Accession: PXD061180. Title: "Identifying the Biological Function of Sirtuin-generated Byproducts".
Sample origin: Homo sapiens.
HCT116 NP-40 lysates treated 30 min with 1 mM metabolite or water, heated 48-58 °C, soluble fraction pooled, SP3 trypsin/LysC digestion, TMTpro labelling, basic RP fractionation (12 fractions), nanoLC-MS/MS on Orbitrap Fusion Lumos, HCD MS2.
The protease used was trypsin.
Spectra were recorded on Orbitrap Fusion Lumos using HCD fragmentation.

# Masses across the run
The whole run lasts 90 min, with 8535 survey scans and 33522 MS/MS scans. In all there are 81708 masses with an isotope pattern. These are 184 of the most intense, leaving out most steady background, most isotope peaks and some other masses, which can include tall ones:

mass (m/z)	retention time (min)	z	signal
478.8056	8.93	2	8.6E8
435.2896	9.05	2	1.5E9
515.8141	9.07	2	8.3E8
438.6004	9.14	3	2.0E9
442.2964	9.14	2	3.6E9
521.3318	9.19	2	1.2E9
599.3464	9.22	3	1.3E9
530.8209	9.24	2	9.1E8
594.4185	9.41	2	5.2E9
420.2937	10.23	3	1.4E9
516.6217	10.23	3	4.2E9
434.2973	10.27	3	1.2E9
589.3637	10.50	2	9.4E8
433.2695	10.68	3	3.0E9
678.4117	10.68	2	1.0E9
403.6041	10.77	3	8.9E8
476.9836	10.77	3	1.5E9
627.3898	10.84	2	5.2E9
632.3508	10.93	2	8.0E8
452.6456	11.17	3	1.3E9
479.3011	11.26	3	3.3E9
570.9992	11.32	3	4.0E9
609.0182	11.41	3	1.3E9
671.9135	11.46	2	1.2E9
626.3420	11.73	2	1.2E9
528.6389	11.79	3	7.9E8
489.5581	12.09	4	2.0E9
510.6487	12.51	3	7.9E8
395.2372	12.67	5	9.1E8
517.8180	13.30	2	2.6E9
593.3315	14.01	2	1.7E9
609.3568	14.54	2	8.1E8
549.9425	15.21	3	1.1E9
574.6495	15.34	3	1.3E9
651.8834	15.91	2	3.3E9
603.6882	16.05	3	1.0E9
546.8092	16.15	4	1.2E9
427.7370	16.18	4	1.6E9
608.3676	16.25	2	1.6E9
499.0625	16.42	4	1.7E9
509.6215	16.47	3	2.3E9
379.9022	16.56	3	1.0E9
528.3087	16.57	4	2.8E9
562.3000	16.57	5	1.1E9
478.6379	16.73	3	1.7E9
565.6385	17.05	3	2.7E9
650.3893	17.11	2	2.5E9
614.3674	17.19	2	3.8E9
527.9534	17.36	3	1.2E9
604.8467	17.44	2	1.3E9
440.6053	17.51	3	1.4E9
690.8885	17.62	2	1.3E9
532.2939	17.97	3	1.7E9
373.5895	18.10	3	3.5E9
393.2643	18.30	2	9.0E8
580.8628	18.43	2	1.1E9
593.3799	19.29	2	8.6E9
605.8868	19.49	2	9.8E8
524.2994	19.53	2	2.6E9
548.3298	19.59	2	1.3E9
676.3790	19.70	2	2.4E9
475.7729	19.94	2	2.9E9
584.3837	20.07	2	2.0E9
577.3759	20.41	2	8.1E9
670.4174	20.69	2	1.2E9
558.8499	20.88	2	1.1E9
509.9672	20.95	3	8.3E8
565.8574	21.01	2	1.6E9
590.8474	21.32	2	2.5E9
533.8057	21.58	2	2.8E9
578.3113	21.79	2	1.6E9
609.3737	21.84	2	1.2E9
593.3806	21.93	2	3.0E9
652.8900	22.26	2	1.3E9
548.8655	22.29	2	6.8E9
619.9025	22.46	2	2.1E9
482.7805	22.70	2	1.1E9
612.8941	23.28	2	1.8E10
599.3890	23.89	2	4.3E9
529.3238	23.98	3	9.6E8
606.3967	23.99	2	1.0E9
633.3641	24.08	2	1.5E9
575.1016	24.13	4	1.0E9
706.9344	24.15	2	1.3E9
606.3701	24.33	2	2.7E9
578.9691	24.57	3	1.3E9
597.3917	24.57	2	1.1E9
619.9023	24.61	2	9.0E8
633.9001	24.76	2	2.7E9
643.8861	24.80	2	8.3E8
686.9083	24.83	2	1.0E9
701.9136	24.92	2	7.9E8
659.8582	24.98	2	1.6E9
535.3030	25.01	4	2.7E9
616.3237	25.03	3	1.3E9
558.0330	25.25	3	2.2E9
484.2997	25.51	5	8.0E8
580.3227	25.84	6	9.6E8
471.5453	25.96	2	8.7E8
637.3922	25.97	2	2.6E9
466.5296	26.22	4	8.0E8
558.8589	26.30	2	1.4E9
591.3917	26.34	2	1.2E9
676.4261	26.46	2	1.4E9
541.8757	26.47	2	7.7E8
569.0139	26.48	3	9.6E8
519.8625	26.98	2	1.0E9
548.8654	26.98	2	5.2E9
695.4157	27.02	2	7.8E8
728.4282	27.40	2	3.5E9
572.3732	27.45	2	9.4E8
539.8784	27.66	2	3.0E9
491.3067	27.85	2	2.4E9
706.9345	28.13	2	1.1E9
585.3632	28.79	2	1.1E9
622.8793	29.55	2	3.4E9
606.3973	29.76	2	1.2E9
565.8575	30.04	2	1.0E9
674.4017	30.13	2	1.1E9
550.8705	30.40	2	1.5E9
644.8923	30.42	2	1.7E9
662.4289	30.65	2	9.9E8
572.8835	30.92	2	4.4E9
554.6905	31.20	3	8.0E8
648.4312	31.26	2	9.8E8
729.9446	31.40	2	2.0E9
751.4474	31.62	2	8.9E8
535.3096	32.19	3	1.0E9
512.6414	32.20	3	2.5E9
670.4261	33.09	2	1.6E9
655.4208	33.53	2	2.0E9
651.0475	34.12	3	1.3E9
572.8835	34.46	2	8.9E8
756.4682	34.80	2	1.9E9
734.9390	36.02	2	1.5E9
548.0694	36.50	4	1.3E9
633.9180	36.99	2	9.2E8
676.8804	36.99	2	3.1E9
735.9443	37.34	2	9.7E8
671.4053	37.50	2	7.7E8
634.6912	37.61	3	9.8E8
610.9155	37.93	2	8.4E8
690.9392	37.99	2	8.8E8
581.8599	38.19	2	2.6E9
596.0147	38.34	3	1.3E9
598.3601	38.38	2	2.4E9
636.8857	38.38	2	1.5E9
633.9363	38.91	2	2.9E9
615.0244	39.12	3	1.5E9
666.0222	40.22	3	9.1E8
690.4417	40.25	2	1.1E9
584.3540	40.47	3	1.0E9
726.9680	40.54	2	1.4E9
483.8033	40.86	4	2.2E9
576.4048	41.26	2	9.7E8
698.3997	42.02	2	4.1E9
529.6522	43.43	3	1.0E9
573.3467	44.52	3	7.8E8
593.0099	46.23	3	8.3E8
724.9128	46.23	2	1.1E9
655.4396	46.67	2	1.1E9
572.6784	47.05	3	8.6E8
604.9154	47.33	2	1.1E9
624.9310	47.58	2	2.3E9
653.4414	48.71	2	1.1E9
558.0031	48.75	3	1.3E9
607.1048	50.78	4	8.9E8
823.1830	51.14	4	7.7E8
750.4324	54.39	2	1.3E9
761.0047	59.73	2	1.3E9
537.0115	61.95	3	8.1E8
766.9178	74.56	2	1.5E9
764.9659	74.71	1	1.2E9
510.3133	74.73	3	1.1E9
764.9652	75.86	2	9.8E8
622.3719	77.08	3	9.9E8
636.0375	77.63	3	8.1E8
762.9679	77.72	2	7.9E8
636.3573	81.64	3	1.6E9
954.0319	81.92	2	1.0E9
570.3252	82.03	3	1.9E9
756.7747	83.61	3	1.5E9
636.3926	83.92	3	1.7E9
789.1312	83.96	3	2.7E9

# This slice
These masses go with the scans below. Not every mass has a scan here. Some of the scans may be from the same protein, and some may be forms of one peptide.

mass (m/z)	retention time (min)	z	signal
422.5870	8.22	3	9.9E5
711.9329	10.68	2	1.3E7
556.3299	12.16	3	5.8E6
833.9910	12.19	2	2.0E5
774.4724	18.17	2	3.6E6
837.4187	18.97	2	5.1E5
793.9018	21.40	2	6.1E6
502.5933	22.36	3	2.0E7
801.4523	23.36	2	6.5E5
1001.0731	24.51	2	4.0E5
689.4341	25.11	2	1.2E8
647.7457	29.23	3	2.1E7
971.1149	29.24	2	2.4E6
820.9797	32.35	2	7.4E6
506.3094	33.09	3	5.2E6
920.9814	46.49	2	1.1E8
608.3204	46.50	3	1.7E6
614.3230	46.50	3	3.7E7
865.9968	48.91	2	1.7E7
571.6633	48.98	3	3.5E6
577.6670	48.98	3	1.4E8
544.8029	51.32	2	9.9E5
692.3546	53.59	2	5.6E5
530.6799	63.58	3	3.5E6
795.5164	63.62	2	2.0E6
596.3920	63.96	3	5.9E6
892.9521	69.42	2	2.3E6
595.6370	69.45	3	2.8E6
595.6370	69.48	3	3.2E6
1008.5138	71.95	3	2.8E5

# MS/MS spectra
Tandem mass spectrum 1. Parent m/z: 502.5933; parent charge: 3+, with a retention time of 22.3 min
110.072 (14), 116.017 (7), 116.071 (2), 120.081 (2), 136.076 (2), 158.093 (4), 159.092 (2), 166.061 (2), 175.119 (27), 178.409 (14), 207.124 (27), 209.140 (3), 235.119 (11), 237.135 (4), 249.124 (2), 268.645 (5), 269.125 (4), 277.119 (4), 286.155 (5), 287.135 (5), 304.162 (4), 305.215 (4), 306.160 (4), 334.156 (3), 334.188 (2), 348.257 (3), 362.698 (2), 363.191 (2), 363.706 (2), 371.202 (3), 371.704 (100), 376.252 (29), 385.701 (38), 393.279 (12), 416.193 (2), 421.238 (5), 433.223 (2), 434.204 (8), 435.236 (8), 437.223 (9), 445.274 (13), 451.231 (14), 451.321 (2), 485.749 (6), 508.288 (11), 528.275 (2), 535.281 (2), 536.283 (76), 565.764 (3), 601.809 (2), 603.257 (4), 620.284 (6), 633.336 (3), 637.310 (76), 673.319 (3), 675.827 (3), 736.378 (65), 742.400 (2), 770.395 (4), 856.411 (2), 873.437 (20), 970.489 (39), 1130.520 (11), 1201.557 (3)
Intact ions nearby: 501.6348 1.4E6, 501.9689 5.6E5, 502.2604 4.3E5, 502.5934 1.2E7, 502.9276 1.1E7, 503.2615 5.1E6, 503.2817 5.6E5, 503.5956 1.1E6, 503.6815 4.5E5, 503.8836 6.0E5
Fragment assignments: 175.119 is y1 | 304.162 is y2 | 451.231 is y3 | 637.310 is y4 | 736.378 is y5 | 873.437 is y6 | 437.223 is y6++ | 970.489 is y7 | 485.749 is y7++ | 1130.520 is y8 | 565.764 is y8++ | 376.252 is b1 | 536.283 is b2 | 633.336 is b3 | 770.395 is b4 | 385.701 is b4++ | 435.236 is b5++ | 528.275 is b6++ | 601.809 is b7++ | 158.093 is y1-NH3 | 287.135 is y2-NH3 | 433.223 is y3-H2O | 434.204 is y3-NH3 | 620.284 is y4-NH3 | 856.411 is y6-NH3 | 348.257 is a1 | 508.288 is a2 | 742.400 is a4 | 207.124 is int(PH-CO) | 209.140 is int(HV-CO) | 235.119 is int(PH) | 237.135 is int(HV) | 249.124 is int(FE-CO) | 277.119 is int(FE) | 286.155 is int(VW) | 306.160 is int(WF-CO) | 334.156 is int(WF) | 334.188 is int(PHV) | 110.072 is imm H | 120.081 is imm F | 159.092 is imm W | 305.215 is intact tag
Candidates, best first: {"[TMTpro]-AC[Carbamidomethyl]PHVWFER": "confident, 99%"}

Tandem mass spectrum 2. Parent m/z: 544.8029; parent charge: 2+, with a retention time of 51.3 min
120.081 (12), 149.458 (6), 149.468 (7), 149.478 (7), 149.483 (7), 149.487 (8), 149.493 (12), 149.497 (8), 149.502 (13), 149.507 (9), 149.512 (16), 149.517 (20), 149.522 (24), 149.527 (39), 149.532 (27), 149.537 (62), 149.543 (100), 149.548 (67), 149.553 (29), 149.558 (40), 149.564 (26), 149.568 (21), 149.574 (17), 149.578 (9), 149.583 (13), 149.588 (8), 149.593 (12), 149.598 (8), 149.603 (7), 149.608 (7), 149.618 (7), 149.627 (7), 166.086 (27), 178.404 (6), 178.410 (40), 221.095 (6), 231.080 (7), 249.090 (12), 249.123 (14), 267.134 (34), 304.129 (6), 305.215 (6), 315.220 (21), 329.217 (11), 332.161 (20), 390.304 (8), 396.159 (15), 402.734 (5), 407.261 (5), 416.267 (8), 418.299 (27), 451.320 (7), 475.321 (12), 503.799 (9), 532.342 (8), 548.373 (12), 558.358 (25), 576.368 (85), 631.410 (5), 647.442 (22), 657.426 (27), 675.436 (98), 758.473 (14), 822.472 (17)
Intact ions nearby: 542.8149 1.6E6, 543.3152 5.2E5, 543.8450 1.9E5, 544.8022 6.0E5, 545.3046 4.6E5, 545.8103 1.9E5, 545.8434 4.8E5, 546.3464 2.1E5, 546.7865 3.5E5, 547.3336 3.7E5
Fragment assignments: 166.086 is y1 | 267.134 is y2 | 418.299 is b1 | 475.321 is b2 | 576.368 is b3 | 675.436 is b4 | 822.472 is b5 | 249.123 is y2-H2O | 396.159 is y3-H2O | 558.358 is b3-H2O | 657.426 is b4-H2O | 758.473 is b5-CH4SO | 390.304 is a1 | 548.373 is a3 | 647.442 is a4 | 120.081 is imm F | 305.215 is intact tag
Candidates, best first: {"[TMTpro]-IGTVM[Oxidation]TF": "confident, 99%"}

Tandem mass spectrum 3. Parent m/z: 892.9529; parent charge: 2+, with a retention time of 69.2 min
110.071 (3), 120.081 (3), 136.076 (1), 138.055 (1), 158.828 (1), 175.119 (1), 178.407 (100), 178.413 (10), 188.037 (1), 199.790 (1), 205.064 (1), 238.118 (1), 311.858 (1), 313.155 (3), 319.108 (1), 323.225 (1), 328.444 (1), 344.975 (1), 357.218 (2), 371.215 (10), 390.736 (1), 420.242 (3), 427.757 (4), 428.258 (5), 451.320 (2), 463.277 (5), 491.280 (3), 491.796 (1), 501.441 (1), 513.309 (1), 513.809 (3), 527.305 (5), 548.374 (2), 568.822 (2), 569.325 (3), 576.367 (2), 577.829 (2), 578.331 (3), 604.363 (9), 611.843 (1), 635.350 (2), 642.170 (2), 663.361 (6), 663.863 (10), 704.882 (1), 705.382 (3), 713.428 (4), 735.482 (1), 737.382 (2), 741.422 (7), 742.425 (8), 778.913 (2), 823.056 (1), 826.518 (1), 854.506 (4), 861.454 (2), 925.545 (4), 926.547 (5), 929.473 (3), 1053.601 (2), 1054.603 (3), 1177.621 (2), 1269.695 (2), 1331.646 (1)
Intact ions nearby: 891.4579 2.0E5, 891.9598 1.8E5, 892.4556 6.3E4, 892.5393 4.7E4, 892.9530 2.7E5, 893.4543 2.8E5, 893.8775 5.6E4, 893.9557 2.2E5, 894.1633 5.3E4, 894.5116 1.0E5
Fragment assignments: 313.155 is y2 | 420.242 is b1 | 491.280 is b2 | 604.363 is b3 | 741.422 is b4 | 854.506 is b5 | 925.545 is b6 | 463.277 is b6++ | 1053.601 is b7 | 527.305 is b7++ | 577.829 is b8++ | 663.361 is b10++ | 568.822 is b8-H2O++ | 576.367 is a3 | 713.428 is a4 | 319.108 is int(NGM[Oxidation]) | 110.071 is imm H | 120.081 is imm F
Candidates, best first: {"[TMTpro]-DALHLAQTNGM[Oxidation]FF": "confident, 99%"}

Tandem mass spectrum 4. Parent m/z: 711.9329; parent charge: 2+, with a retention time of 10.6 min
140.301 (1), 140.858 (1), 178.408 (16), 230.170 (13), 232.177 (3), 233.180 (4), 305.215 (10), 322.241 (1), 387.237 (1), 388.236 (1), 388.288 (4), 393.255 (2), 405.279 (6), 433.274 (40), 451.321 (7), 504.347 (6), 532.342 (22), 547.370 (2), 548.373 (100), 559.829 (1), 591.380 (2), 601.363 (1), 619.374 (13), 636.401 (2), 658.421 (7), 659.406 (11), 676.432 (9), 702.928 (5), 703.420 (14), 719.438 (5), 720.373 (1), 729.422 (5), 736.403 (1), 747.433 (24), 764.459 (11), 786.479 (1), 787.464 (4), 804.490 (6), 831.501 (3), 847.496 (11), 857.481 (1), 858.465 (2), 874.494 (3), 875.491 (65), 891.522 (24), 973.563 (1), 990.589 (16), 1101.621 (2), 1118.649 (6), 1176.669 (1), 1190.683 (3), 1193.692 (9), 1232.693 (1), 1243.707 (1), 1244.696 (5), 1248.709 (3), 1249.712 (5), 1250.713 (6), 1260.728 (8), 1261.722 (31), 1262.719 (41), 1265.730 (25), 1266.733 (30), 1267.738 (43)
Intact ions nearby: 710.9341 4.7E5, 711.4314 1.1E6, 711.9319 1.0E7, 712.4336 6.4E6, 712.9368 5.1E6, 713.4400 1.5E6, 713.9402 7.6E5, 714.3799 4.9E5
Fragment assignments: 451.321 is y1 | 548.373 is y2 | 676.432 is y3 | 804.490 is y4 | 891.522 is y5 | 990.589 is y6 | 433.274 is b1 | 532.342 is b2 | 619.374 is b3 | 747.433 is b4 | 875.491 is b5 | 658.421 is y3-H2O | 659.406 is y3-NH3 | 786.479 is y4-H2O | 787.464 is y4-NH3 | 874.494 is y5-NH3 | 973.563 is y6-NH3 | 601.363 is b3-H2O | 729.422 is b4-H2O | 857.481 is b5-H2O | 858.465 is b5-NH3 | 405.279 is a1 | 504.347 is a2 | 591.380 is a3 | 719.438 is a4 | 847.496 is a5 | 702.928 is prec-H2O++ | 703.420 is prec-NH3++ | 305.215 is intact tag
Candidates, best first: {"[TMTpro]-QVSQQPK[TMTpro]": "confident, 99%"}

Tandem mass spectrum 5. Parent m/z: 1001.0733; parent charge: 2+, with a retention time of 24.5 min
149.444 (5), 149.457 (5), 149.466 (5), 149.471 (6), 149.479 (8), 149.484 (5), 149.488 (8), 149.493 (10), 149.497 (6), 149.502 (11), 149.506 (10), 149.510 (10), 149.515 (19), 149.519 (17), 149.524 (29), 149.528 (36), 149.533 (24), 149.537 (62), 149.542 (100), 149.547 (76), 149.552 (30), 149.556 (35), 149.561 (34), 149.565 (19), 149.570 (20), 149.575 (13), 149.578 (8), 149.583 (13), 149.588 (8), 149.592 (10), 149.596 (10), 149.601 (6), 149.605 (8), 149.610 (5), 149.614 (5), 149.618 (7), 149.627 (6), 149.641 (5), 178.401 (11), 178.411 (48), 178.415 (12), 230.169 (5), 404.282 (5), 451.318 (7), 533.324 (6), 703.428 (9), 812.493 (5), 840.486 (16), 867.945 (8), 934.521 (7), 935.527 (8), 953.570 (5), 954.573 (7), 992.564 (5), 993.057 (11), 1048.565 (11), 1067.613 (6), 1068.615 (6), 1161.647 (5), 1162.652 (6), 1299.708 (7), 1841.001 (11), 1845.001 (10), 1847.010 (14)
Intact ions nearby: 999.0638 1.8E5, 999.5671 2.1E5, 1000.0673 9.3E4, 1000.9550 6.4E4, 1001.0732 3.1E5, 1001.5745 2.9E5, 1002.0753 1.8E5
Fragment assignments: 451.318 is y1 | 934.521 is y7 | 1048.565 is y8 | 1161.647 is y9 | 404.282 is b1 | 533.324 is b2 | 703.428 is b4 | 840.486 is b5 | 953.570 is b6 | 1067.613 is b7 | 812.493 is a5 | 992.564 is prec-NH3++ | 935.527 is y7 13C | 993.057 is prec-NH3++ 13C | 1068.615 is b7 13C | 1162.652 is y9 13C
Candidates, best first: {"[TMTpro]-VEGLHINGPTGGNK[TMTpro]": "probable, 90%"}

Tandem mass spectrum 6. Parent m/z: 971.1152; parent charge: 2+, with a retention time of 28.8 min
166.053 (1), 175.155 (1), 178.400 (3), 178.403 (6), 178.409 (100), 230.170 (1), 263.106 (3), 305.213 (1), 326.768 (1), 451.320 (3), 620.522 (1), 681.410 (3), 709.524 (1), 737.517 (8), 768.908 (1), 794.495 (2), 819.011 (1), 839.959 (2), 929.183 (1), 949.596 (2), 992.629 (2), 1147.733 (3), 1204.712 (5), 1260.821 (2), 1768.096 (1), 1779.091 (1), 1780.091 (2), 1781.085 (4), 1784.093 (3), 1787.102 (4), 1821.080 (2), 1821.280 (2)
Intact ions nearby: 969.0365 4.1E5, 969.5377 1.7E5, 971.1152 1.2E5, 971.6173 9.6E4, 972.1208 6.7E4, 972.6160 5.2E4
Fragment assignments: 451.320 is y1 | 681.410 is y3 | 794.495 is y4 | 992.629 is y6 | 1204.712 is y8 | 737.517 is b1 | 949.596 is b3 | 1147.733 is b5 | 1260.821 is b6 | 709.524 is a1 | 305.213 is intact tag
Candidates, best first: {"[TMTpro]-K[TMTpro]PDVVITEK[TMTpro]": "confident, 99%"}

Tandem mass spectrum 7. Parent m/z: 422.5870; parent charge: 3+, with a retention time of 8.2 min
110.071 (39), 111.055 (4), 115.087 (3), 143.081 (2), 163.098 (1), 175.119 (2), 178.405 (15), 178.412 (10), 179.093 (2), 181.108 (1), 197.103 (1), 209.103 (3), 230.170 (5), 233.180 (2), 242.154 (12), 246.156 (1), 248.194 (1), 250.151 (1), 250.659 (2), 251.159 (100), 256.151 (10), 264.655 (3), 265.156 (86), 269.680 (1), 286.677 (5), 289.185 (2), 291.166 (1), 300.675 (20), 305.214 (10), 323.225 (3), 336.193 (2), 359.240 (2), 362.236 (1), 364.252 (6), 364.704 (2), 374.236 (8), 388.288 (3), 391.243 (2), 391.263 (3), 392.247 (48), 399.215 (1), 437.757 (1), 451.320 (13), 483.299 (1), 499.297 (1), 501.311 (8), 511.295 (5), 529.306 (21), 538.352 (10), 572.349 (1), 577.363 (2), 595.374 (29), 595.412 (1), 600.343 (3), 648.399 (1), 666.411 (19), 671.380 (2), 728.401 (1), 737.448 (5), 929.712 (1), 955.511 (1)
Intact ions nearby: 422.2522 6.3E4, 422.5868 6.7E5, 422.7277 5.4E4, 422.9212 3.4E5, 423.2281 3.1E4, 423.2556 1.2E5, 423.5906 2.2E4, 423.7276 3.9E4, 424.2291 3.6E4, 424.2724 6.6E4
Fragment assignments: 451.320 is y1 | 538.352 is y2 | 269.680 is y2++ | 595.374 is y3 | 666.411 is y4 | 737.448 is y5 | 437.757 is y6++ | 392.247 is b1 | 529.306 is b2 | 265.156 is b2++ | 600.343 is b3 | 300.675 is b3++ | 671.380 is b4 | 336.193 is b4++ | 728.401 is b5 | 364.704 is b5++ | 577.363 is y3-H2O | 289.185 is y3-H2O++ | 648.399 is y4-H2O | 511.295 is b2-H2O | 256.151 is b2-H2O++ | 399.215 is b6-H2O++ | 364.252 is a1 | 501.311 is a2 | 572.349 is a3 | 115.087 is int(AA-CO) | 143.081 is int(AA) | 181.108 is int(HA-CO) | 209.103 is int(HA) | 110.071 is imm H | 305.214 is intact tag
Candidates, best first: {"[TMTpro]-SHAAGSK[TMTpro]": "confident, 99%"}

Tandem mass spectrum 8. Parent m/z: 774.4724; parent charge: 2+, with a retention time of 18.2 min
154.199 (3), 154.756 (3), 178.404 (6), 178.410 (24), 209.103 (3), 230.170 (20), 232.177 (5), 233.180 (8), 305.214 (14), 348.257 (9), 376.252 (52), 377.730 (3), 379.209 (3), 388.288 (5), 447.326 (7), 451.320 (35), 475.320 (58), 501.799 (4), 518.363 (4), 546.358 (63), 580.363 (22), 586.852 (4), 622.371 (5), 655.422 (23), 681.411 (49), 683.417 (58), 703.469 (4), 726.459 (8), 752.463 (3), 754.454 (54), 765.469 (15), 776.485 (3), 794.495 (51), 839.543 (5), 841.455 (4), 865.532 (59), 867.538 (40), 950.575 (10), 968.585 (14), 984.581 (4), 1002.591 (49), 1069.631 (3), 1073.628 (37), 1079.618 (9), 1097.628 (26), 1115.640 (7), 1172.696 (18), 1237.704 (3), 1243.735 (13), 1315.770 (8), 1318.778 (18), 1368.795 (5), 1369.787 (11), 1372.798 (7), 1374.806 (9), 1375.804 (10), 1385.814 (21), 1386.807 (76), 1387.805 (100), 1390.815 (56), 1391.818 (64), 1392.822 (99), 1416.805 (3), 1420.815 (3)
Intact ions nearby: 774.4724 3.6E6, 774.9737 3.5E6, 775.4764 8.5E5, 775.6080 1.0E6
Fragment assignments: 451.320 is y1 | 580.363 is y2 | 681.411 is y3 | 794.495 is y4 | 865.532 is y5 | 1002.591 is y6 | 501.799 is y6++ | 1073.628 is y7 | 1172.696 is y8 | 586.852 is y8++ | 376.252 is b1 | 475.320 is b2 | 546.358 is b3 | 683.417 is b4 | 754.454 is b5 | 377.730 is b5++ | 867.538 is b6 | 968.585 is b7 | 1097.628 is b8 | 776.485 is y4-H2O | 984.581 is y6-H2O | 950.575 is b7-H2O | 1079.618 is b8-H2O | 348.257 is a1 | 447.326 is a2 | 518.363 is a3 | 655.422 is a4 | 726.459 is a5 | 839.543 is a6 | 1069.631 is a8 | 765.469 is prec-H2O++ | 209.103 is int(AH) | 379.209 is int(VAHA) | 305.214 is intact tag
Candidates, best first: {"[TMTpro]-AVAHALTEK[TMTpro]": "confident, 99%"}

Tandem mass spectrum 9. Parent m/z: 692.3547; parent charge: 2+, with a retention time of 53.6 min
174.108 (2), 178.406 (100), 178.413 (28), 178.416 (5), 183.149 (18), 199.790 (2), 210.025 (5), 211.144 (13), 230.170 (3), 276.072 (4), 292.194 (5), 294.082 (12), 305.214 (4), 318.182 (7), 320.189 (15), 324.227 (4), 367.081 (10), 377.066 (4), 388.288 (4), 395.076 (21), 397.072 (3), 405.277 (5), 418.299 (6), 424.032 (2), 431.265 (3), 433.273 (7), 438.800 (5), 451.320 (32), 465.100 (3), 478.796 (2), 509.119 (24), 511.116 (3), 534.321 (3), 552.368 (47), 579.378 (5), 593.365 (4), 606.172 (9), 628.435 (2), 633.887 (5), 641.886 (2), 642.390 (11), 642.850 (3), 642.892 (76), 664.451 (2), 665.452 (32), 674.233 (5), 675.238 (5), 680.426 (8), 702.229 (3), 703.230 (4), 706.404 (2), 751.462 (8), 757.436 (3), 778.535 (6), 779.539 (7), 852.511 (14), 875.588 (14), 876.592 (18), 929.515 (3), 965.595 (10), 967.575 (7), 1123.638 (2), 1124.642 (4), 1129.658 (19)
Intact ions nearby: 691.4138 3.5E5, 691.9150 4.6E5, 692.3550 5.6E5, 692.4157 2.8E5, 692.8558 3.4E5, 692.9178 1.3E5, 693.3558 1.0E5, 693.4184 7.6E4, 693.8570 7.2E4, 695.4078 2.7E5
Fragment assignments: no assignments
Candidates, best first: unknown

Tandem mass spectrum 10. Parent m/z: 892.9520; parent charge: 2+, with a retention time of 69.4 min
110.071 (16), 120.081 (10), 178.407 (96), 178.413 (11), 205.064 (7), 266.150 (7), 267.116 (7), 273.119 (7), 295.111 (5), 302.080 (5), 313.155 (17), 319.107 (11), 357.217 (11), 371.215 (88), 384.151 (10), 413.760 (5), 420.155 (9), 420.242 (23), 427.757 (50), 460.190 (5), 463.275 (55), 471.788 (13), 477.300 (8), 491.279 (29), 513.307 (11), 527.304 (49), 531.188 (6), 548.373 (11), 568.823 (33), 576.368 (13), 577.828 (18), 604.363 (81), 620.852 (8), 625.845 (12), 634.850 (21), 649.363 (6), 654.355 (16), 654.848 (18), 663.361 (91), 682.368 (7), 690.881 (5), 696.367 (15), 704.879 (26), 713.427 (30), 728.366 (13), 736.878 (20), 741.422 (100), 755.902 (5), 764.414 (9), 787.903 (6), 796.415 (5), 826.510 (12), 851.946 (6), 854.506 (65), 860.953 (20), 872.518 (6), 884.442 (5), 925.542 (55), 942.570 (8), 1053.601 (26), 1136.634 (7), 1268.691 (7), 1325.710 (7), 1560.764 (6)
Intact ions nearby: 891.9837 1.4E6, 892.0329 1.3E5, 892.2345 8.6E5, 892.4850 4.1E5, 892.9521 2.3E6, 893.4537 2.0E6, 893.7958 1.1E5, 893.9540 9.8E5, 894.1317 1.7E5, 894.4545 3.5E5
The same precursor as scan 3 and at about the same time. The peaks in common include scan 3's b5, b6, b6++, b7, b7++, b8++, b10++ and y2.
Fragment assignments: 313.155 is y2 | 460.190 is y3 | 420.242 is b1 | 491.279 is b2 | 604.363 is b3 | 741.422 is b4 | 854.506 is b5 | 925.542 is b6 | 463.275 is b6++ | 1053.601 is b7 | 527.304 is b7++ | 577.828 is b8++ | 1268.691 is b9 | 634.850 is b9++ | 1325.710 is b10 | 663.361 is b10++ | 736.878 is b11++ | 1136.634 is b8-H2O | 568.823 is b8-H2O++ | 625.845 is b9-H2O++ | 654.355 is b10-H2O++ | 654.848 is b10-NH3++ | 728.366 is b11-NH3++ | 576.368 is a3 | 713.427 is a4 | 826.510 is a5 | 860.953 is prec-CH4SO++ | 884.442 is prec-NH3++ | 205.064 is int(GM[Oxidation]) | 267.116 is int(M[Oxidation]F-CO) | 273.119 is int(TNG) | 295.111 is int(M[Oxidation]F) | 319.107 is int(NGM[Oxidation]) | 420.155 is int(TNGM[Oxidation]) | 110.071 is imm H | 120.081 is imm F
Candidates, best first: {"[TMTpro]-DALHLAQTNGM[Oxidation]FF": "confident, 99%"}

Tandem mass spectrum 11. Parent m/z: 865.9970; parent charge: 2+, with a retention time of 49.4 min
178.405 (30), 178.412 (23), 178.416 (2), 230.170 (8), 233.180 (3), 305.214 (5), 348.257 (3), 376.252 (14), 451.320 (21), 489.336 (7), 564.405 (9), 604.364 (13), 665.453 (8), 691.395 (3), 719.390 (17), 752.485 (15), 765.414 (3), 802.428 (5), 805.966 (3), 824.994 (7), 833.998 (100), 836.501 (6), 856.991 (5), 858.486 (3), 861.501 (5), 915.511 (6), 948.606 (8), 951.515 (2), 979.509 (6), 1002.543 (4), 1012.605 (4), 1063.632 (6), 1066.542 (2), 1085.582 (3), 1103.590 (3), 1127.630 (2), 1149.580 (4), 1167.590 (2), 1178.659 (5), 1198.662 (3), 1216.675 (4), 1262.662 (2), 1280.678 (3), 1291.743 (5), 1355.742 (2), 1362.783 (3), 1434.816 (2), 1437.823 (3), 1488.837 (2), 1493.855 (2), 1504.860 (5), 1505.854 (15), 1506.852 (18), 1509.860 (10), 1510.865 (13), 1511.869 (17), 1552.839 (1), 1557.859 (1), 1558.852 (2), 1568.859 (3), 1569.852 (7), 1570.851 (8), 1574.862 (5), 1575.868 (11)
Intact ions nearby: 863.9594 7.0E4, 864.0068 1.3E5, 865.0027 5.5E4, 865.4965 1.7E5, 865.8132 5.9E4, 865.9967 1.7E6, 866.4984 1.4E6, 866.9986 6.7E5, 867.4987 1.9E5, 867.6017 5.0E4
Fragment assignments: 451.320 is y1 | 564.405 is y2 | 665.453 is y3 | 752.485 is y4 | 1012.605 is y6 | 1127.630 is y7 | 1355.742 is y9 | 376.252 is b1 | 489.336 is b2 | 604.364 is b3 | 719.390 is b4 | 979.509 is b6 | 1066.542 is b7 | 1167.590 is b8 | 1280.678 is b9 | 948.606 is y6-CH4SO | 1063.632 is y7-CH4SO | 1178.659 is y8-CH4SO | 1291.743 is y9-CH4SO | 802.428 is b5-CH4SO | 915.511 is b6-CH4SO | 1002.543 is b7-CH4SO | 1103.590 is b8-CH4SO | 1149.580 is b8-H2O | 1216.675 is b9-CH4SO | 1262.662 is b9-H2O | 348.257 is a1 | 691.395 is a4 | 951.515 is a6 | 833.998 is prec-CH4SO++ | 856.991 is prec-H2O++ | 305.214 is intact tag
Candidates, best first: {"[TMTpro]-ALDDM[Oxidation]ISTLK[TMTpro]": "confident, 99%"}

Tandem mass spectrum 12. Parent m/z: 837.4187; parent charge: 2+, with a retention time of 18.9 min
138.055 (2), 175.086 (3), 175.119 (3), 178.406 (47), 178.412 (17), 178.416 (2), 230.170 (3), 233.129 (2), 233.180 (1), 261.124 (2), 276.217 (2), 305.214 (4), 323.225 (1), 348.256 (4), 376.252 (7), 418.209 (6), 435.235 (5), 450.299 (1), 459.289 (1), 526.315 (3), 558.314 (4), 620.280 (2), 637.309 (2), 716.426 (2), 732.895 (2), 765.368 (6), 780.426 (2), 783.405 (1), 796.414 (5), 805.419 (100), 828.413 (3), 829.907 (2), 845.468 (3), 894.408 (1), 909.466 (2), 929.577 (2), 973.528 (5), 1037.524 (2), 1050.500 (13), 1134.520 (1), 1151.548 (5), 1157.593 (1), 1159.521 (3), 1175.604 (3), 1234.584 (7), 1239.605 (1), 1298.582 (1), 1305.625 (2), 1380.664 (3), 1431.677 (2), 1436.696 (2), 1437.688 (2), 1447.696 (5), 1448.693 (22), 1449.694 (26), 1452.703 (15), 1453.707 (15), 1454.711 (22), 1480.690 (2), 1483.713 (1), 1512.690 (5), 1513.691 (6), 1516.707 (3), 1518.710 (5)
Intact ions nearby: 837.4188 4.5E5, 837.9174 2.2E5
Fragment assignments: 175.119 is y1 | 435.235 is y3 | 637.309 is y4 | 765.368 is y5 | 894.408 is y6 | 1050.500 is y8 | 1151.548 is y9 | 1298.582 is y10 | 376.252 is b1 | 780.426 is b5 | 909.466 is b6 | 1037.524 is b7 | 1239.605 is b8 | 418.209 is y3-NH3 | 620.280 is y4-NH3 | 1134.520 is y9-NH3 | 1234.584 is y10-CH4SO | 459.289 is b2-CH4SO | 716.426 is b5-CH4SO | 845.468 is b6-CH4SO | 973.528 is b7-CH4SO | 1175.604 is b8-CH4SO | 348.256 is a1 | 805.419 is prec-CH4SO++ | 828.413 is prec-H2O++ | 305.214 is intact tag
Candidates, best first: {"[TMTpro]-AM[Oxidation]TGVEQW[Oxidation]PYR": "probable, 90%"}

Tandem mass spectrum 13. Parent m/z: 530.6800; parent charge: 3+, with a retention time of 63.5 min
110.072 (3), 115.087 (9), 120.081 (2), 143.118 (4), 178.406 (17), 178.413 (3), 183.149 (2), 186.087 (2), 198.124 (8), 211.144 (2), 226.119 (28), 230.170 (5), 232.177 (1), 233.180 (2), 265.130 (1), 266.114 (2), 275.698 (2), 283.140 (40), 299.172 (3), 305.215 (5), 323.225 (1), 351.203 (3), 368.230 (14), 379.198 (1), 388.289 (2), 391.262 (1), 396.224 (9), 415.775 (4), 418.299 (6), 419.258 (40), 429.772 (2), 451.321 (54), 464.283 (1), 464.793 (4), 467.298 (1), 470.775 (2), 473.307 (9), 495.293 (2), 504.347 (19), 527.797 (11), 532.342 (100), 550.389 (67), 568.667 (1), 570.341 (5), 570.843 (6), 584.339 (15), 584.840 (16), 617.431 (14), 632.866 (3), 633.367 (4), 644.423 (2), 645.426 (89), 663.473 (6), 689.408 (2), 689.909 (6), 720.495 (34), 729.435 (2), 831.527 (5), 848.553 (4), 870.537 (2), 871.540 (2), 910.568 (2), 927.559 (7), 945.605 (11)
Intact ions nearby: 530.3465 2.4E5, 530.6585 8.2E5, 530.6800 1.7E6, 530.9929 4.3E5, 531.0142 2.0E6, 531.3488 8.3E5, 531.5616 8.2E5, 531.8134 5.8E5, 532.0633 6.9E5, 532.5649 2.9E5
Fragment assignments: 451.321 is y1 | 550.389 is y2 | 275.698 is y2++ | 663.473 is y3 | 720.495 is y4 | 848.553 is y5 | 945.605 is y6 | 473.307 is y6++ | 419.258 is b1 | 532.342 is b2 | 645.426 is b3 | 870.537 is b5 | 927.559 is b6 | 831.527 is y5-NH3 | 464.793 is y6-NH3++ | 391.262 is a1 | 504.347 is a2 | 617.431 is a3 | 183.149 is int(IP-CO) | 186.087 is int(QG) | 198.124 is int(PQ-CO) | 211.144 is int(IP) | 226.119 is int(PQ) | 283.140 is int(PQG) | 299.172 is int(QGI) | 396.224 is int(IPQG) | 495.293 is int(PQGIV) | 305.215 is intact tag | 871.540 is b5 13C
Candidates, best first: {"[TMTpro]-NLIPQGIVK[TMTpro]": "confident, 99%"}

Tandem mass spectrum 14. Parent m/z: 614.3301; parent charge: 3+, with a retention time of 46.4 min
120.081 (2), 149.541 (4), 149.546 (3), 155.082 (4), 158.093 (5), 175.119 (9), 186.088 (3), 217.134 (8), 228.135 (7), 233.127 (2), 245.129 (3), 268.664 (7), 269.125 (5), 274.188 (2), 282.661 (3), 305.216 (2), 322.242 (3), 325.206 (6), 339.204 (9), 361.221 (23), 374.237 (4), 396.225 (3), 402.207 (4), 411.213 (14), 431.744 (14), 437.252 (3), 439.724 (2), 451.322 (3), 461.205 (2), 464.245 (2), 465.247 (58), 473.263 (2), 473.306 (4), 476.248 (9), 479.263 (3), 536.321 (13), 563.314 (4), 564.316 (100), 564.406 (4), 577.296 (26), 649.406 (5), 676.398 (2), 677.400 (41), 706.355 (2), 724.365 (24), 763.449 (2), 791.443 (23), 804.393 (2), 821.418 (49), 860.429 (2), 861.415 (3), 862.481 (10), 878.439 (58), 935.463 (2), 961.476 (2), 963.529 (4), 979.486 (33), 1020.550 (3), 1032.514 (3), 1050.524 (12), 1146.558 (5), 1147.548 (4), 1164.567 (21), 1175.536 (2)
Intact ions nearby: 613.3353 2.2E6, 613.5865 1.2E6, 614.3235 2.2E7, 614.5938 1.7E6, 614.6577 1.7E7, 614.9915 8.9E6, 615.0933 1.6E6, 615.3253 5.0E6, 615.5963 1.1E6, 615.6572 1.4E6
Fragment assignments: 175.119 is y1 | 274.188 is y2 | 361.221 is y3 | 476.248 is y4 | 577.296 is y5 | 724.365 is y6 | 821.418 is y7 | 411.213 is y7++ | 878.439 is y8 | 439.724 is y8++ | 979.486 is y9 | 1050.524 is y10 | 1164.567 is y11 | 465.247 is b1 | 564.316 is b2 | 677.400 is b3 | 791.443 is b4 | 862.481 is b5 | 963.529 is b6 | 1020.550 is b7 | 158.093 is y1-NH3 | 706.355 is y6-H2O | 804.393 is y7-NH3 | 402.207 is y7-H2O++ | 860.429 is y8-H2O | 861.415 is y8-NH3 | 961.476 is y9-H2O | 1032.514 is y10-H2O | 1146.558 is y11-H2O | 1147.548 is y11-NH3 | 437.252 is a1 | 536.321 is a2 | 649.406 is a3 | 763.449 is a4 | 155.082 is int(GP) | 186.088 is int(NA) | 217.134 is int(PF-CO) | 228.135 is int(IN) | 245.129 is int(PF) | 461.205 is int(PFTD) | 120.081 is imm F | 305.216 is intact tag
Candidates, best first: {"[TMTpro]-C[Carbamidomethyl]VINATGPFTDSVR": "probable, 90%"}

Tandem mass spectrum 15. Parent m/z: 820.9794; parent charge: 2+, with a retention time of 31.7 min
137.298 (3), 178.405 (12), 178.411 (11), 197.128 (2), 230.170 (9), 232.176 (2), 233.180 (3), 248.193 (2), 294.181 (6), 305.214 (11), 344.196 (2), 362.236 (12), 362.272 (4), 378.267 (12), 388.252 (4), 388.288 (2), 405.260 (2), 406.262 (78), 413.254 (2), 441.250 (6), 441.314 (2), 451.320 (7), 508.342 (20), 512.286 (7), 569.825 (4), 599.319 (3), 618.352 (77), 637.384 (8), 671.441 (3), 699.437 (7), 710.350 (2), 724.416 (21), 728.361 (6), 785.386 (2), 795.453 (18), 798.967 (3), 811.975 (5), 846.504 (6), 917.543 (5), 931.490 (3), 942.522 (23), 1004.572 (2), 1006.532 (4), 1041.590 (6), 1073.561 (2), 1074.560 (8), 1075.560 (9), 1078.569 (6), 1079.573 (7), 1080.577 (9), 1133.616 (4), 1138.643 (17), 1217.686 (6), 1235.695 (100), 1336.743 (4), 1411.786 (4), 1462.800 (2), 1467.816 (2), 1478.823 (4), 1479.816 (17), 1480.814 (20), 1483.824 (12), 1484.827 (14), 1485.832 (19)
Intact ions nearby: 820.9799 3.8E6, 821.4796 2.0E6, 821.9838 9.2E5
Fragment assignments: 451.320 is y1 | 508.342 is y2 | 637.384 is y3 | 724.416 is y4 | 795.453 is y5 | 942.522 is y6 | 1041.590 is y7 | 1138.643 is y8 | 569.825 is y8++ | 1235.695 is y9 | 618.352 is y9++ | 406.262 is b1 | 699.437 is b4 | 846.504 is b5 | 917.543 is b6 | 1004.572 is b7 | 1133.616 is b8 | 1217.686 is y9-H2O | 378.267 is a1 | 671.441 is a4 | 811.975 is prec-H2O++ | 197.128 is int(PV) | 294.181 is int(PPV) | 344.196 is int(PVF) | 441.250 is int(PPVF) | 512.286 is int(PPVFA) | 599.319 is int(PPVFAS) | 305.214 is intact tag
Candidates, best first: {"[TMTpro]-TPPVFASEGK[TMTpro]": "confident, 99%"}

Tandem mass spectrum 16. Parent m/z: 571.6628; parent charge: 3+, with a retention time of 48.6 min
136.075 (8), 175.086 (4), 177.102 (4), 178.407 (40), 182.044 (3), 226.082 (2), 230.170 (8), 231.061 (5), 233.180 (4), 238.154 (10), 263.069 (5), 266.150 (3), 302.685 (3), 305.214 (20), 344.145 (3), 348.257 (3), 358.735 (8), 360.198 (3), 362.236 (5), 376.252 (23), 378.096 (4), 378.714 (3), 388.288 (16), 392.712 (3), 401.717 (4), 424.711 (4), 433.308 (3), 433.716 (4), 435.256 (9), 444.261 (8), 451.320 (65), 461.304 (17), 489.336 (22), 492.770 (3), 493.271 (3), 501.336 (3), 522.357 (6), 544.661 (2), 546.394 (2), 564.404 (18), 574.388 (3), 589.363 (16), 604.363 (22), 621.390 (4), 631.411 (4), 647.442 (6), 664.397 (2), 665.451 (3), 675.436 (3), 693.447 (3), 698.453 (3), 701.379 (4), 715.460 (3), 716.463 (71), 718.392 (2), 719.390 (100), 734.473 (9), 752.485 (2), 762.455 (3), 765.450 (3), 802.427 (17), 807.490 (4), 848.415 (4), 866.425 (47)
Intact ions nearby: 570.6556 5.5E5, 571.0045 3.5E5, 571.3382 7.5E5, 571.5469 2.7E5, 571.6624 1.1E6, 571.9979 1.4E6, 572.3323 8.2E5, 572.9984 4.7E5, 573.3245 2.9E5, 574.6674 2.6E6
Fragment assignments: no assignments
Candidates, best first: unidentified

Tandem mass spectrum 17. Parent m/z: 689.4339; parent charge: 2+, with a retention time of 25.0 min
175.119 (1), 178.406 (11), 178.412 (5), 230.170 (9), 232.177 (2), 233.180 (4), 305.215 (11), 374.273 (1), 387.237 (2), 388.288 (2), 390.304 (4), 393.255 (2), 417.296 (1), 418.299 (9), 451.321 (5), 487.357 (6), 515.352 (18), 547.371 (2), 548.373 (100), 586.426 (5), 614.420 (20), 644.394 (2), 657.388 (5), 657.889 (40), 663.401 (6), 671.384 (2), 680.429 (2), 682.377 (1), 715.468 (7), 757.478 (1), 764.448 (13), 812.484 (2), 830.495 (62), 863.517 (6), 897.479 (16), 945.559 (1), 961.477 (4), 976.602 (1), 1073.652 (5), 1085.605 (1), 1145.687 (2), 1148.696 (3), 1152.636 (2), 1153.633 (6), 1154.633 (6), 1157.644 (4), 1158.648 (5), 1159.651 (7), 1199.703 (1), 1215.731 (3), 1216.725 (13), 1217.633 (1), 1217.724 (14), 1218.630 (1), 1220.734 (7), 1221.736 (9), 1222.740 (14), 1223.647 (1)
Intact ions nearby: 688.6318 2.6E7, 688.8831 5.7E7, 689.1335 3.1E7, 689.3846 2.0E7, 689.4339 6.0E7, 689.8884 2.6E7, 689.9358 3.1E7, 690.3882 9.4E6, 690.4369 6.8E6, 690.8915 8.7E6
Fragment assignments: 451.321 is y1 | 548.373 is y2 | 663.401 is y3 | 764.448 is y4 | 863.517 is y5 | 976.602 is y6 | 515.352 is b2 | 614.420 is b3 | 715.468 is b4 | 830.495 is b5 | 812.484 is b5-H2O | 374.273 is a1 | 487.357 is a2 | 586.426 is a3 | 680.429 is prec-H2O++ | 305.215 is intact tag
Candidates, best first: {"[TMTpro]-PLVTDPK[TMTpro]": "confident, 99%"}

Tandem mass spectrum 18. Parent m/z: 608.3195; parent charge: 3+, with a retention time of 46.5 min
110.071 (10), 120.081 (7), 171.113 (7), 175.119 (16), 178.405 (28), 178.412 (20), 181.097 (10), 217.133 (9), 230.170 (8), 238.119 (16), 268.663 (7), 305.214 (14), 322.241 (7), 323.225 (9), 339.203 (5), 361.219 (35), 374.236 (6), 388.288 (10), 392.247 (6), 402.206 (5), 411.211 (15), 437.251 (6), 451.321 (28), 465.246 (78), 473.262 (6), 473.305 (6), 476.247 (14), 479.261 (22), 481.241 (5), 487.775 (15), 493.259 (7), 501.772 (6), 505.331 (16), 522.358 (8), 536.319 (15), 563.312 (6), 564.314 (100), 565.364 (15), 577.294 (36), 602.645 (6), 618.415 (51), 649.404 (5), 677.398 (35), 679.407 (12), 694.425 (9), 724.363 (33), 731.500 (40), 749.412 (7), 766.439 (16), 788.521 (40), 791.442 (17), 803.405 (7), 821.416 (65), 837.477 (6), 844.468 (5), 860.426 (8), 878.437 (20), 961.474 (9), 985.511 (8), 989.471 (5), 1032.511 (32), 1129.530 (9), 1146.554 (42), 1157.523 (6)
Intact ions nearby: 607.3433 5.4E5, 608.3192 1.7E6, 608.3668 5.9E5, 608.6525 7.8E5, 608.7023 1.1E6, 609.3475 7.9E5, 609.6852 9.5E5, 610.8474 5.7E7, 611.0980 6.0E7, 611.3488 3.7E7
Compared with scan 14, the neutral mass is about 18.03 Da lighter. Recurring here: scan 14's y1, y3, y4, y5, y6, y7, y7++ and y8. Moved by the same mass: that scan's y9 to 961.474, y10 to 1032.511, y11 to 1146.554.
Fragment assignments: 175.119 is y1 | 361.219 is y3 | 476.247 is y4 | 577.294 is y5 | 724.363 is y6 | 821.416 is y7 | 411.211 is y7++ | 878.437 is y8 | 961.474 is y9 | 481.241 is y9++ | 1032.511 is y10 | 1146.554 is y11 | 465.246 is b1 | 564.314 is b2 | 677.398 is b3 | 791.442 is b4 | 803.405 is y7-H2O | 402.206 is y7-H2O++ | 860.426 is y8-H2O | 1129.530 is y11-NH3 | 844.468 is b5-H2O | 985.511 is b7-NH3 | 437.251 is a1 | 536.319 is a2 | 649.404 is a3 | 602.645 is prec-NH3+++ | 238.119 is int(T[Dehydrated]GP) | 120.081 is imm F | 305.214 is intact tag
Candidates, best first: {"[TMTpro]-C[Carbamidomethyl]VINAT[Dehydrated]GPFTDSVR": "probable, 85%"}

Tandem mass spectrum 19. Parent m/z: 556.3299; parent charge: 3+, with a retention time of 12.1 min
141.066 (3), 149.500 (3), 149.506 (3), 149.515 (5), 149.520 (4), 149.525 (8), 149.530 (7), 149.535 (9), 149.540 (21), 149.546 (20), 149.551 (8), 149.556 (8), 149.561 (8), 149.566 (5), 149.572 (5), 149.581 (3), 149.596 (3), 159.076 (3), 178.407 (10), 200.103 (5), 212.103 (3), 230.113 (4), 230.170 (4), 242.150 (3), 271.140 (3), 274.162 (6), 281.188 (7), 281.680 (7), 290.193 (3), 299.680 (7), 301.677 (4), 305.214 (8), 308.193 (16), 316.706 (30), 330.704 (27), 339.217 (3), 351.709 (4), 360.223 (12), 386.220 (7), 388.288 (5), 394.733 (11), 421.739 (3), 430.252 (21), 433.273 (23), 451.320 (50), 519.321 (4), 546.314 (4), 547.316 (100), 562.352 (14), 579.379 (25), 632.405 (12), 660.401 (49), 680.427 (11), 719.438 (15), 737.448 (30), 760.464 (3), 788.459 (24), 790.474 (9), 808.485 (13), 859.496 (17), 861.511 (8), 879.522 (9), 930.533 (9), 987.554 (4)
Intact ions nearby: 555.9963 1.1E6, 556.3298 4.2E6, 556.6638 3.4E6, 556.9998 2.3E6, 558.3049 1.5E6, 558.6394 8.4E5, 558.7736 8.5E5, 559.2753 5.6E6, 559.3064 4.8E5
Fragment assignments: 451.320 is y1 | 579.379 is y2 | 290.193 is y2++ | 680.427 is y3 | 737.448 is y4 | 808.485 is y5 | 879.522 is y6 | 433.273 is b1 | 547.316 is b2 | 660.401 is b3 | 788.459 is b4 | 859.496 is b5 | 930.533 is b6 | 987.554 is b7 | 562.352 is y2-NH3 | 281.680 is y2-NH3++ | 719.438 is y4-H2O | 360.223 is y4-H2O++ | 790.474 is y5-H2O | 861.511 is y6-H2O | 519.321 is a2 | 632.405 is a3 | 760.464 is a4 | 141.066 is int(GT-H2O) | 159.076 is int(GT) | 200.103 is int(QA) | 212.103 is int(TQ-H2O) | 230.113 is int(TQ) | 242.150 is int(IQ) | 271.140 is int(QAA) | 305.214 is intact tag
Candidates, best first: {"[TMTpro]-QNIQAAGTQK[TMTpro]": "confident, 99%"}

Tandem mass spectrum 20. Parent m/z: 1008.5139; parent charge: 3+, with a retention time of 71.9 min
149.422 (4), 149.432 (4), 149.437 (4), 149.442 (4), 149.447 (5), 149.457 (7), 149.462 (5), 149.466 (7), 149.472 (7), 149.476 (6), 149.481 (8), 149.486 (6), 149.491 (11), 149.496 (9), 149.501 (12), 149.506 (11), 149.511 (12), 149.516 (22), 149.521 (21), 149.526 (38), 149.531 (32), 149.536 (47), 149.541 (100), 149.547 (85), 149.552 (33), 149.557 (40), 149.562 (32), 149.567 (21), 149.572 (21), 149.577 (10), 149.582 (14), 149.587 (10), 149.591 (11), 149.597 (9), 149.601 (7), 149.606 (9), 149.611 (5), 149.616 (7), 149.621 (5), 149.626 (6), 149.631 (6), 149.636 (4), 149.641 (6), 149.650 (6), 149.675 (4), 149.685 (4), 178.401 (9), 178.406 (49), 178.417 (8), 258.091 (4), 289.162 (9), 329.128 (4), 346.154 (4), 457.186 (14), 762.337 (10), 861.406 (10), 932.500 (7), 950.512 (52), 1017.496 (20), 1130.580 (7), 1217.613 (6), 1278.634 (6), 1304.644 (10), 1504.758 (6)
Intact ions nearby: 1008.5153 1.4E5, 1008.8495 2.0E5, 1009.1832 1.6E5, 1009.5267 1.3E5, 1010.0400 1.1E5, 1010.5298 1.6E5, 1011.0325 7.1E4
Fragment assignments: 289.162 is y2 | 762.337 is y7 | 861.406 is y8 | 1017.496 is y10 | 1130.580 is y11 | 1217.613 is y12 | 1304.644 is y13 | 1504.758 is y15 | 950.512 is b7 | 1278.634 is b10 | 932.500 is b7-H2O
Candidates, best first: {"[TMTpro]-ALSGSTEPC[Carbamidomethyl]AQLSISSIGVVGTAEDNR": "probable, 90%"}

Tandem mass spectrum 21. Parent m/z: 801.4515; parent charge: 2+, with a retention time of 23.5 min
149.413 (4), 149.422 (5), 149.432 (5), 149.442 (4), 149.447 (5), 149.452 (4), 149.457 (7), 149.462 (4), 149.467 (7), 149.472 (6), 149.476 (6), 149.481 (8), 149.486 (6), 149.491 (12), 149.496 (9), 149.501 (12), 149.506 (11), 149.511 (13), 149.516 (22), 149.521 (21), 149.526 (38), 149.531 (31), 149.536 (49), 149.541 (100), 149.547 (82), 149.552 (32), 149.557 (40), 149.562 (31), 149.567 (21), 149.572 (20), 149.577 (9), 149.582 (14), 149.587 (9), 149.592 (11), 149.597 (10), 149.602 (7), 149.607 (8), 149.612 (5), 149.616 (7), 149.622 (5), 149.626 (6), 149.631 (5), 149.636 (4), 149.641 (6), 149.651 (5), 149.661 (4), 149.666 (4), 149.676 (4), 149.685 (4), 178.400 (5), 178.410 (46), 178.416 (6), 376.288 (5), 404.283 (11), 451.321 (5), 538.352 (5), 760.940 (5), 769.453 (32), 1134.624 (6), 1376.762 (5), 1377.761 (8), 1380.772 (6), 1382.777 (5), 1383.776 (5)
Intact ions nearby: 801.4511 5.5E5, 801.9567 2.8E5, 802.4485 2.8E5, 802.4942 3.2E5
Fragment assignments: no assignments
Candidates, best first: none found

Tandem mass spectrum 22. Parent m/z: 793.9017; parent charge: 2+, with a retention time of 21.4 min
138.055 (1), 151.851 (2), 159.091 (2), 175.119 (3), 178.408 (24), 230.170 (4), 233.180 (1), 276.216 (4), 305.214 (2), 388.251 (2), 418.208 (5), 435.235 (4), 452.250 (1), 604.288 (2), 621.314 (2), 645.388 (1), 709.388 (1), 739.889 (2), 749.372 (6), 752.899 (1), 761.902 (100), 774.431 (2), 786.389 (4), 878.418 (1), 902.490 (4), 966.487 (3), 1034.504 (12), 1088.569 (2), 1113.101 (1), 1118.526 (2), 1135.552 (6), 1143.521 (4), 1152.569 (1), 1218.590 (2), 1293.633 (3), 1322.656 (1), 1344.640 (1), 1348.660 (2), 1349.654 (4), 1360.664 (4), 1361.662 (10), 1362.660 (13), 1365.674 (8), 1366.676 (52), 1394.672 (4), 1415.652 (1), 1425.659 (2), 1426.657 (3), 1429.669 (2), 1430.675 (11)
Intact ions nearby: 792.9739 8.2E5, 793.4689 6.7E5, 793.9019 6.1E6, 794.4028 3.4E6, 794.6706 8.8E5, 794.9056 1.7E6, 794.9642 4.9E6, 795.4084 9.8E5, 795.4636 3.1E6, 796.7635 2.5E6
Against scan 12, this peptide measures about 87.03 Da lighter. The peaks in common include that scan's y1 and y3. Moved by the same mass: scan 12's b8 to 1152.569 (b7 here).
Fragment assignments: 175.119 is y1 | 435.235 is y3 | 621.314 is y4 | 749.372 is y5 | 878.418 is y6 | 1034.504 is y8 | 1135.552 is y9 | 452.250 is b1 | 709.388 is b4 | 966.487 is b6 | 1152.569 is b7 | 418.208 is y3-NH3 | 604.288 is y4-NH3 | 1118.526 is y9-NH3 | 645.388 is b4-CH4SO | 774.431 is b5-CH4SO | 902.490 is b6-CH4SO | 1088.569 is b7-CH4SO | 1394.672 is b9-H2O | 761.902 is prec-CH4SO++ | 159.091 is imm W | 305.214 is intact tag
Candidates, best first: {"[TMTpro]-M[Oxidation]TGVEQWPYR": "confident, 99%"}

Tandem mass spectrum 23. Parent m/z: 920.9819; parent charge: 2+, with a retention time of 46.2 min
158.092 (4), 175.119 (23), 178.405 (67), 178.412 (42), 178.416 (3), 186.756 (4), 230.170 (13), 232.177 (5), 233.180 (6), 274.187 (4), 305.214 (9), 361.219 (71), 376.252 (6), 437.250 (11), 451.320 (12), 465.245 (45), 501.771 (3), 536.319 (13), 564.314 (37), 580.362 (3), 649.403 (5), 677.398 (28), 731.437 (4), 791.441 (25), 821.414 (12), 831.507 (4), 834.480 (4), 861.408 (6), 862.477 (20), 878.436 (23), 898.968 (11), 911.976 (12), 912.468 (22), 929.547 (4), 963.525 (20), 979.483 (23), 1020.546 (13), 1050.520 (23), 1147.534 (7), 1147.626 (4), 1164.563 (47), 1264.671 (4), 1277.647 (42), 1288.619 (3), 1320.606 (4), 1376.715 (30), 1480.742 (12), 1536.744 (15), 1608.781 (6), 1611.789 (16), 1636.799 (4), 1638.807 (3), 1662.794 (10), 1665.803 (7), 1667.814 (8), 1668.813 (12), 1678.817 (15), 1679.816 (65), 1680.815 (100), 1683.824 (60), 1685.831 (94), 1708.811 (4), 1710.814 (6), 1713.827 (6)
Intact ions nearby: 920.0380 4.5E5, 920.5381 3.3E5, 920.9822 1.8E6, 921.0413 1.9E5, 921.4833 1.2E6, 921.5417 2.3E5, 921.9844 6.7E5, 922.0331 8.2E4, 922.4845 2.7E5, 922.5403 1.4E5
The same neutral mass as scan 14, in a different charge state and at about the same time. Shared peaks include that scan's y1, y2, y3, y7, y8, y9, y10 and y11.
Fragment assignments: 175.119 is y1 | 274.187 is y2 | 361.219 is y3 | 821.414 is y7 | 878.436 is y8 | 979.483 is y9 | 1050.520 is y10 | 1164.563 is y11 | 1277.647 is y12 | 1376.715 is y13 | 465.245 is b1 | 564.314 is b2 | 677.398 is b3 | 791.441 is b4 | 862.477 is b5 | 963.525 is b6 | 1020.546 is b7 | 1264.671 is b9 | 1480.742 is b11 | 158.092 is y1-NH3 | 861.408 is y8-NH3 | 1147.534 is y11-NH3 | 437.250 is a1 | 536.319 is a2 | 649.403 is a3 | 834.480 is a5 | 911.976 is prec-H2O++ | 912.468 is prec-NH3++ | 305.214 is intact tag
Candidates, best first: {"[TMTpro]-C[Carbamidomethyl]VINATGPFTDSVR": "confident, 99%"}

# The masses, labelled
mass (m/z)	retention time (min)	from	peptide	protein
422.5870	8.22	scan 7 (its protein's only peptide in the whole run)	[TMTpro]-SHAAGSK[TMTpro]	IMUP (rests on one peptide)
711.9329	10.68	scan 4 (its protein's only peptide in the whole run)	[TMTpro]-QVSQQPK[TMTpro]	POLD3 (rests on one peptide)
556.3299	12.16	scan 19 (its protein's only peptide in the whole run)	[TMTpro]-QNIQAAGTQK[TMTpro]	DGUOK (rests on one peptide)
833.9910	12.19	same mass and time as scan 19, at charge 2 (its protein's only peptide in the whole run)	[TMTpro]-QNIQAAGTQK[TMTpro]	DGUOK (rests on one peptide)
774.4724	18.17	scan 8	[TMTpro]-AVAHALTEK[TMTpro]	CCT3
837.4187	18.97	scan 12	[TMTpro]-AM[Oxidation]TGVEQW[Oxidation]PYR	CCT3
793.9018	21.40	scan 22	[TMTpro]-M[Oxidation]TGVEQWPYR	CCT3
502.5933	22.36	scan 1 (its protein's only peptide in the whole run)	[TMTpro]-AC[Carbamidomethyl]PHVWFER	GPAT4 (or a close relative) (rests on one peptide)
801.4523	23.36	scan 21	unknown	-
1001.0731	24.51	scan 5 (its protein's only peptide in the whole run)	[TMTpro]-VEGLHINGPTGGNK[TMTpro]	MIER1 (rests on one peptide)
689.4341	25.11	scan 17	[TMTpro]-PLVTDPK[TMTpro]	GPD2
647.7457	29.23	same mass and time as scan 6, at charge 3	[TMTpro]-K[TMTpro]PDVVITEK[TMTpro]	CCT3
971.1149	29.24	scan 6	[TMTpro]-K[TMTpro]PDVVITEK[TMTpro]	CCT3
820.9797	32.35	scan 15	[TMTpro]-TPPVFASEGK[TMTpro]	PUS7
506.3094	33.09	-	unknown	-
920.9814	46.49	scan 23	[TMTpro]-C[Carbamidomethyl]VINATGPFTDSVR	GPD2
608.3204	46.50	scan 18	[TMTpro]-C[Carbamidomethyl]VINAT[Dehydrated]GPFTDSVR	GPD2
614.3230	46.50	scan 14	[TMTpro]-C[Carbamidomethyl]VINATGPFTDSVR	GPD2
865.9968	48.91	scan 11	[TMTpro]-ALDDM[Oxidation]ISTLK[TMTpro]	CCT3
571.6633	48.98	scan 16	unknown	-
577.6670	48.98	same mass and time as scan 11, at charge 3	[TMTpro]-ALDDM[Oxidation]ISTLK[TMTpro]	CCT3
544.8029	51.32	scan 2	[TMTpro]-IGTVM[Oxidation]TF	DDT
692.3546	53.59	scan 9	unknown	-
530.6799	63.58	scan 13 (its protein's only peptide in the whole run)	[TMTpro]-NLIPQGIVK[TMTpro]	TUSC2 (rests on one peptide)
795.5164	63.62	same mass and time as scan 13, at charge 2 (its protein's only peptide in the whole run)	[TMTpro]-NLIPQGIVK[TMTpro]	TUSC2 (rests on one peptide)
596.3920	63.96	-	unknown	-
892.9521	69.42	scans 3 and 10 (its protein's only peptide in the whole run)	[TMTpro]-DALHLAQTNGM[Oxidation]FF	TATDN1 (rests on one peptide)
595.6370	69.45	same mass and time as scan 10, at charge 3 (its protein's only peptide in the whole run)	[TMTpro]-DALHLAQTNGM[Oxidation]FF	TATDN1 (rests on one peptide)
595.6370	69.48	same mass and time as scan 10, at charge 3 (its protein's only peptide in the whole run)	[TMTpro]-DALHLAQTNGM[Oxidation]FF	TATDN1 (rests on one peptide)
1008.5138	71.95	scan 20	[TMTpro]-ALSGSTEPC[Carbamidomethyl]AQLSISSIGVVGTAEDNR	DDT (or a close relative)

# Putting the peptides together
- Scans 2 and 20: 2 peptides of D-dopachrome decarboxylase (DDT, P30046). These scans cover residues 49-75 and 111-117 of its 118 residues. 1 of the peptides could also come from a close relative.
- Scans 6, 8, 11, 12 and 22: 5 peptides of T-complex protein 1 subunit gamma (CCT3, P49368). These scans cover residues 129-138, 286-294, 417-425 and 428-438 of its 545 residues.
- Scans 14, 17, 18 and 23: 2 peptides of Glycerol-3-phosphate dehydrogenase, mitochondrial (GPD2, P43304). These scans cover residues 285-298 and 403-409 of its 727 residues.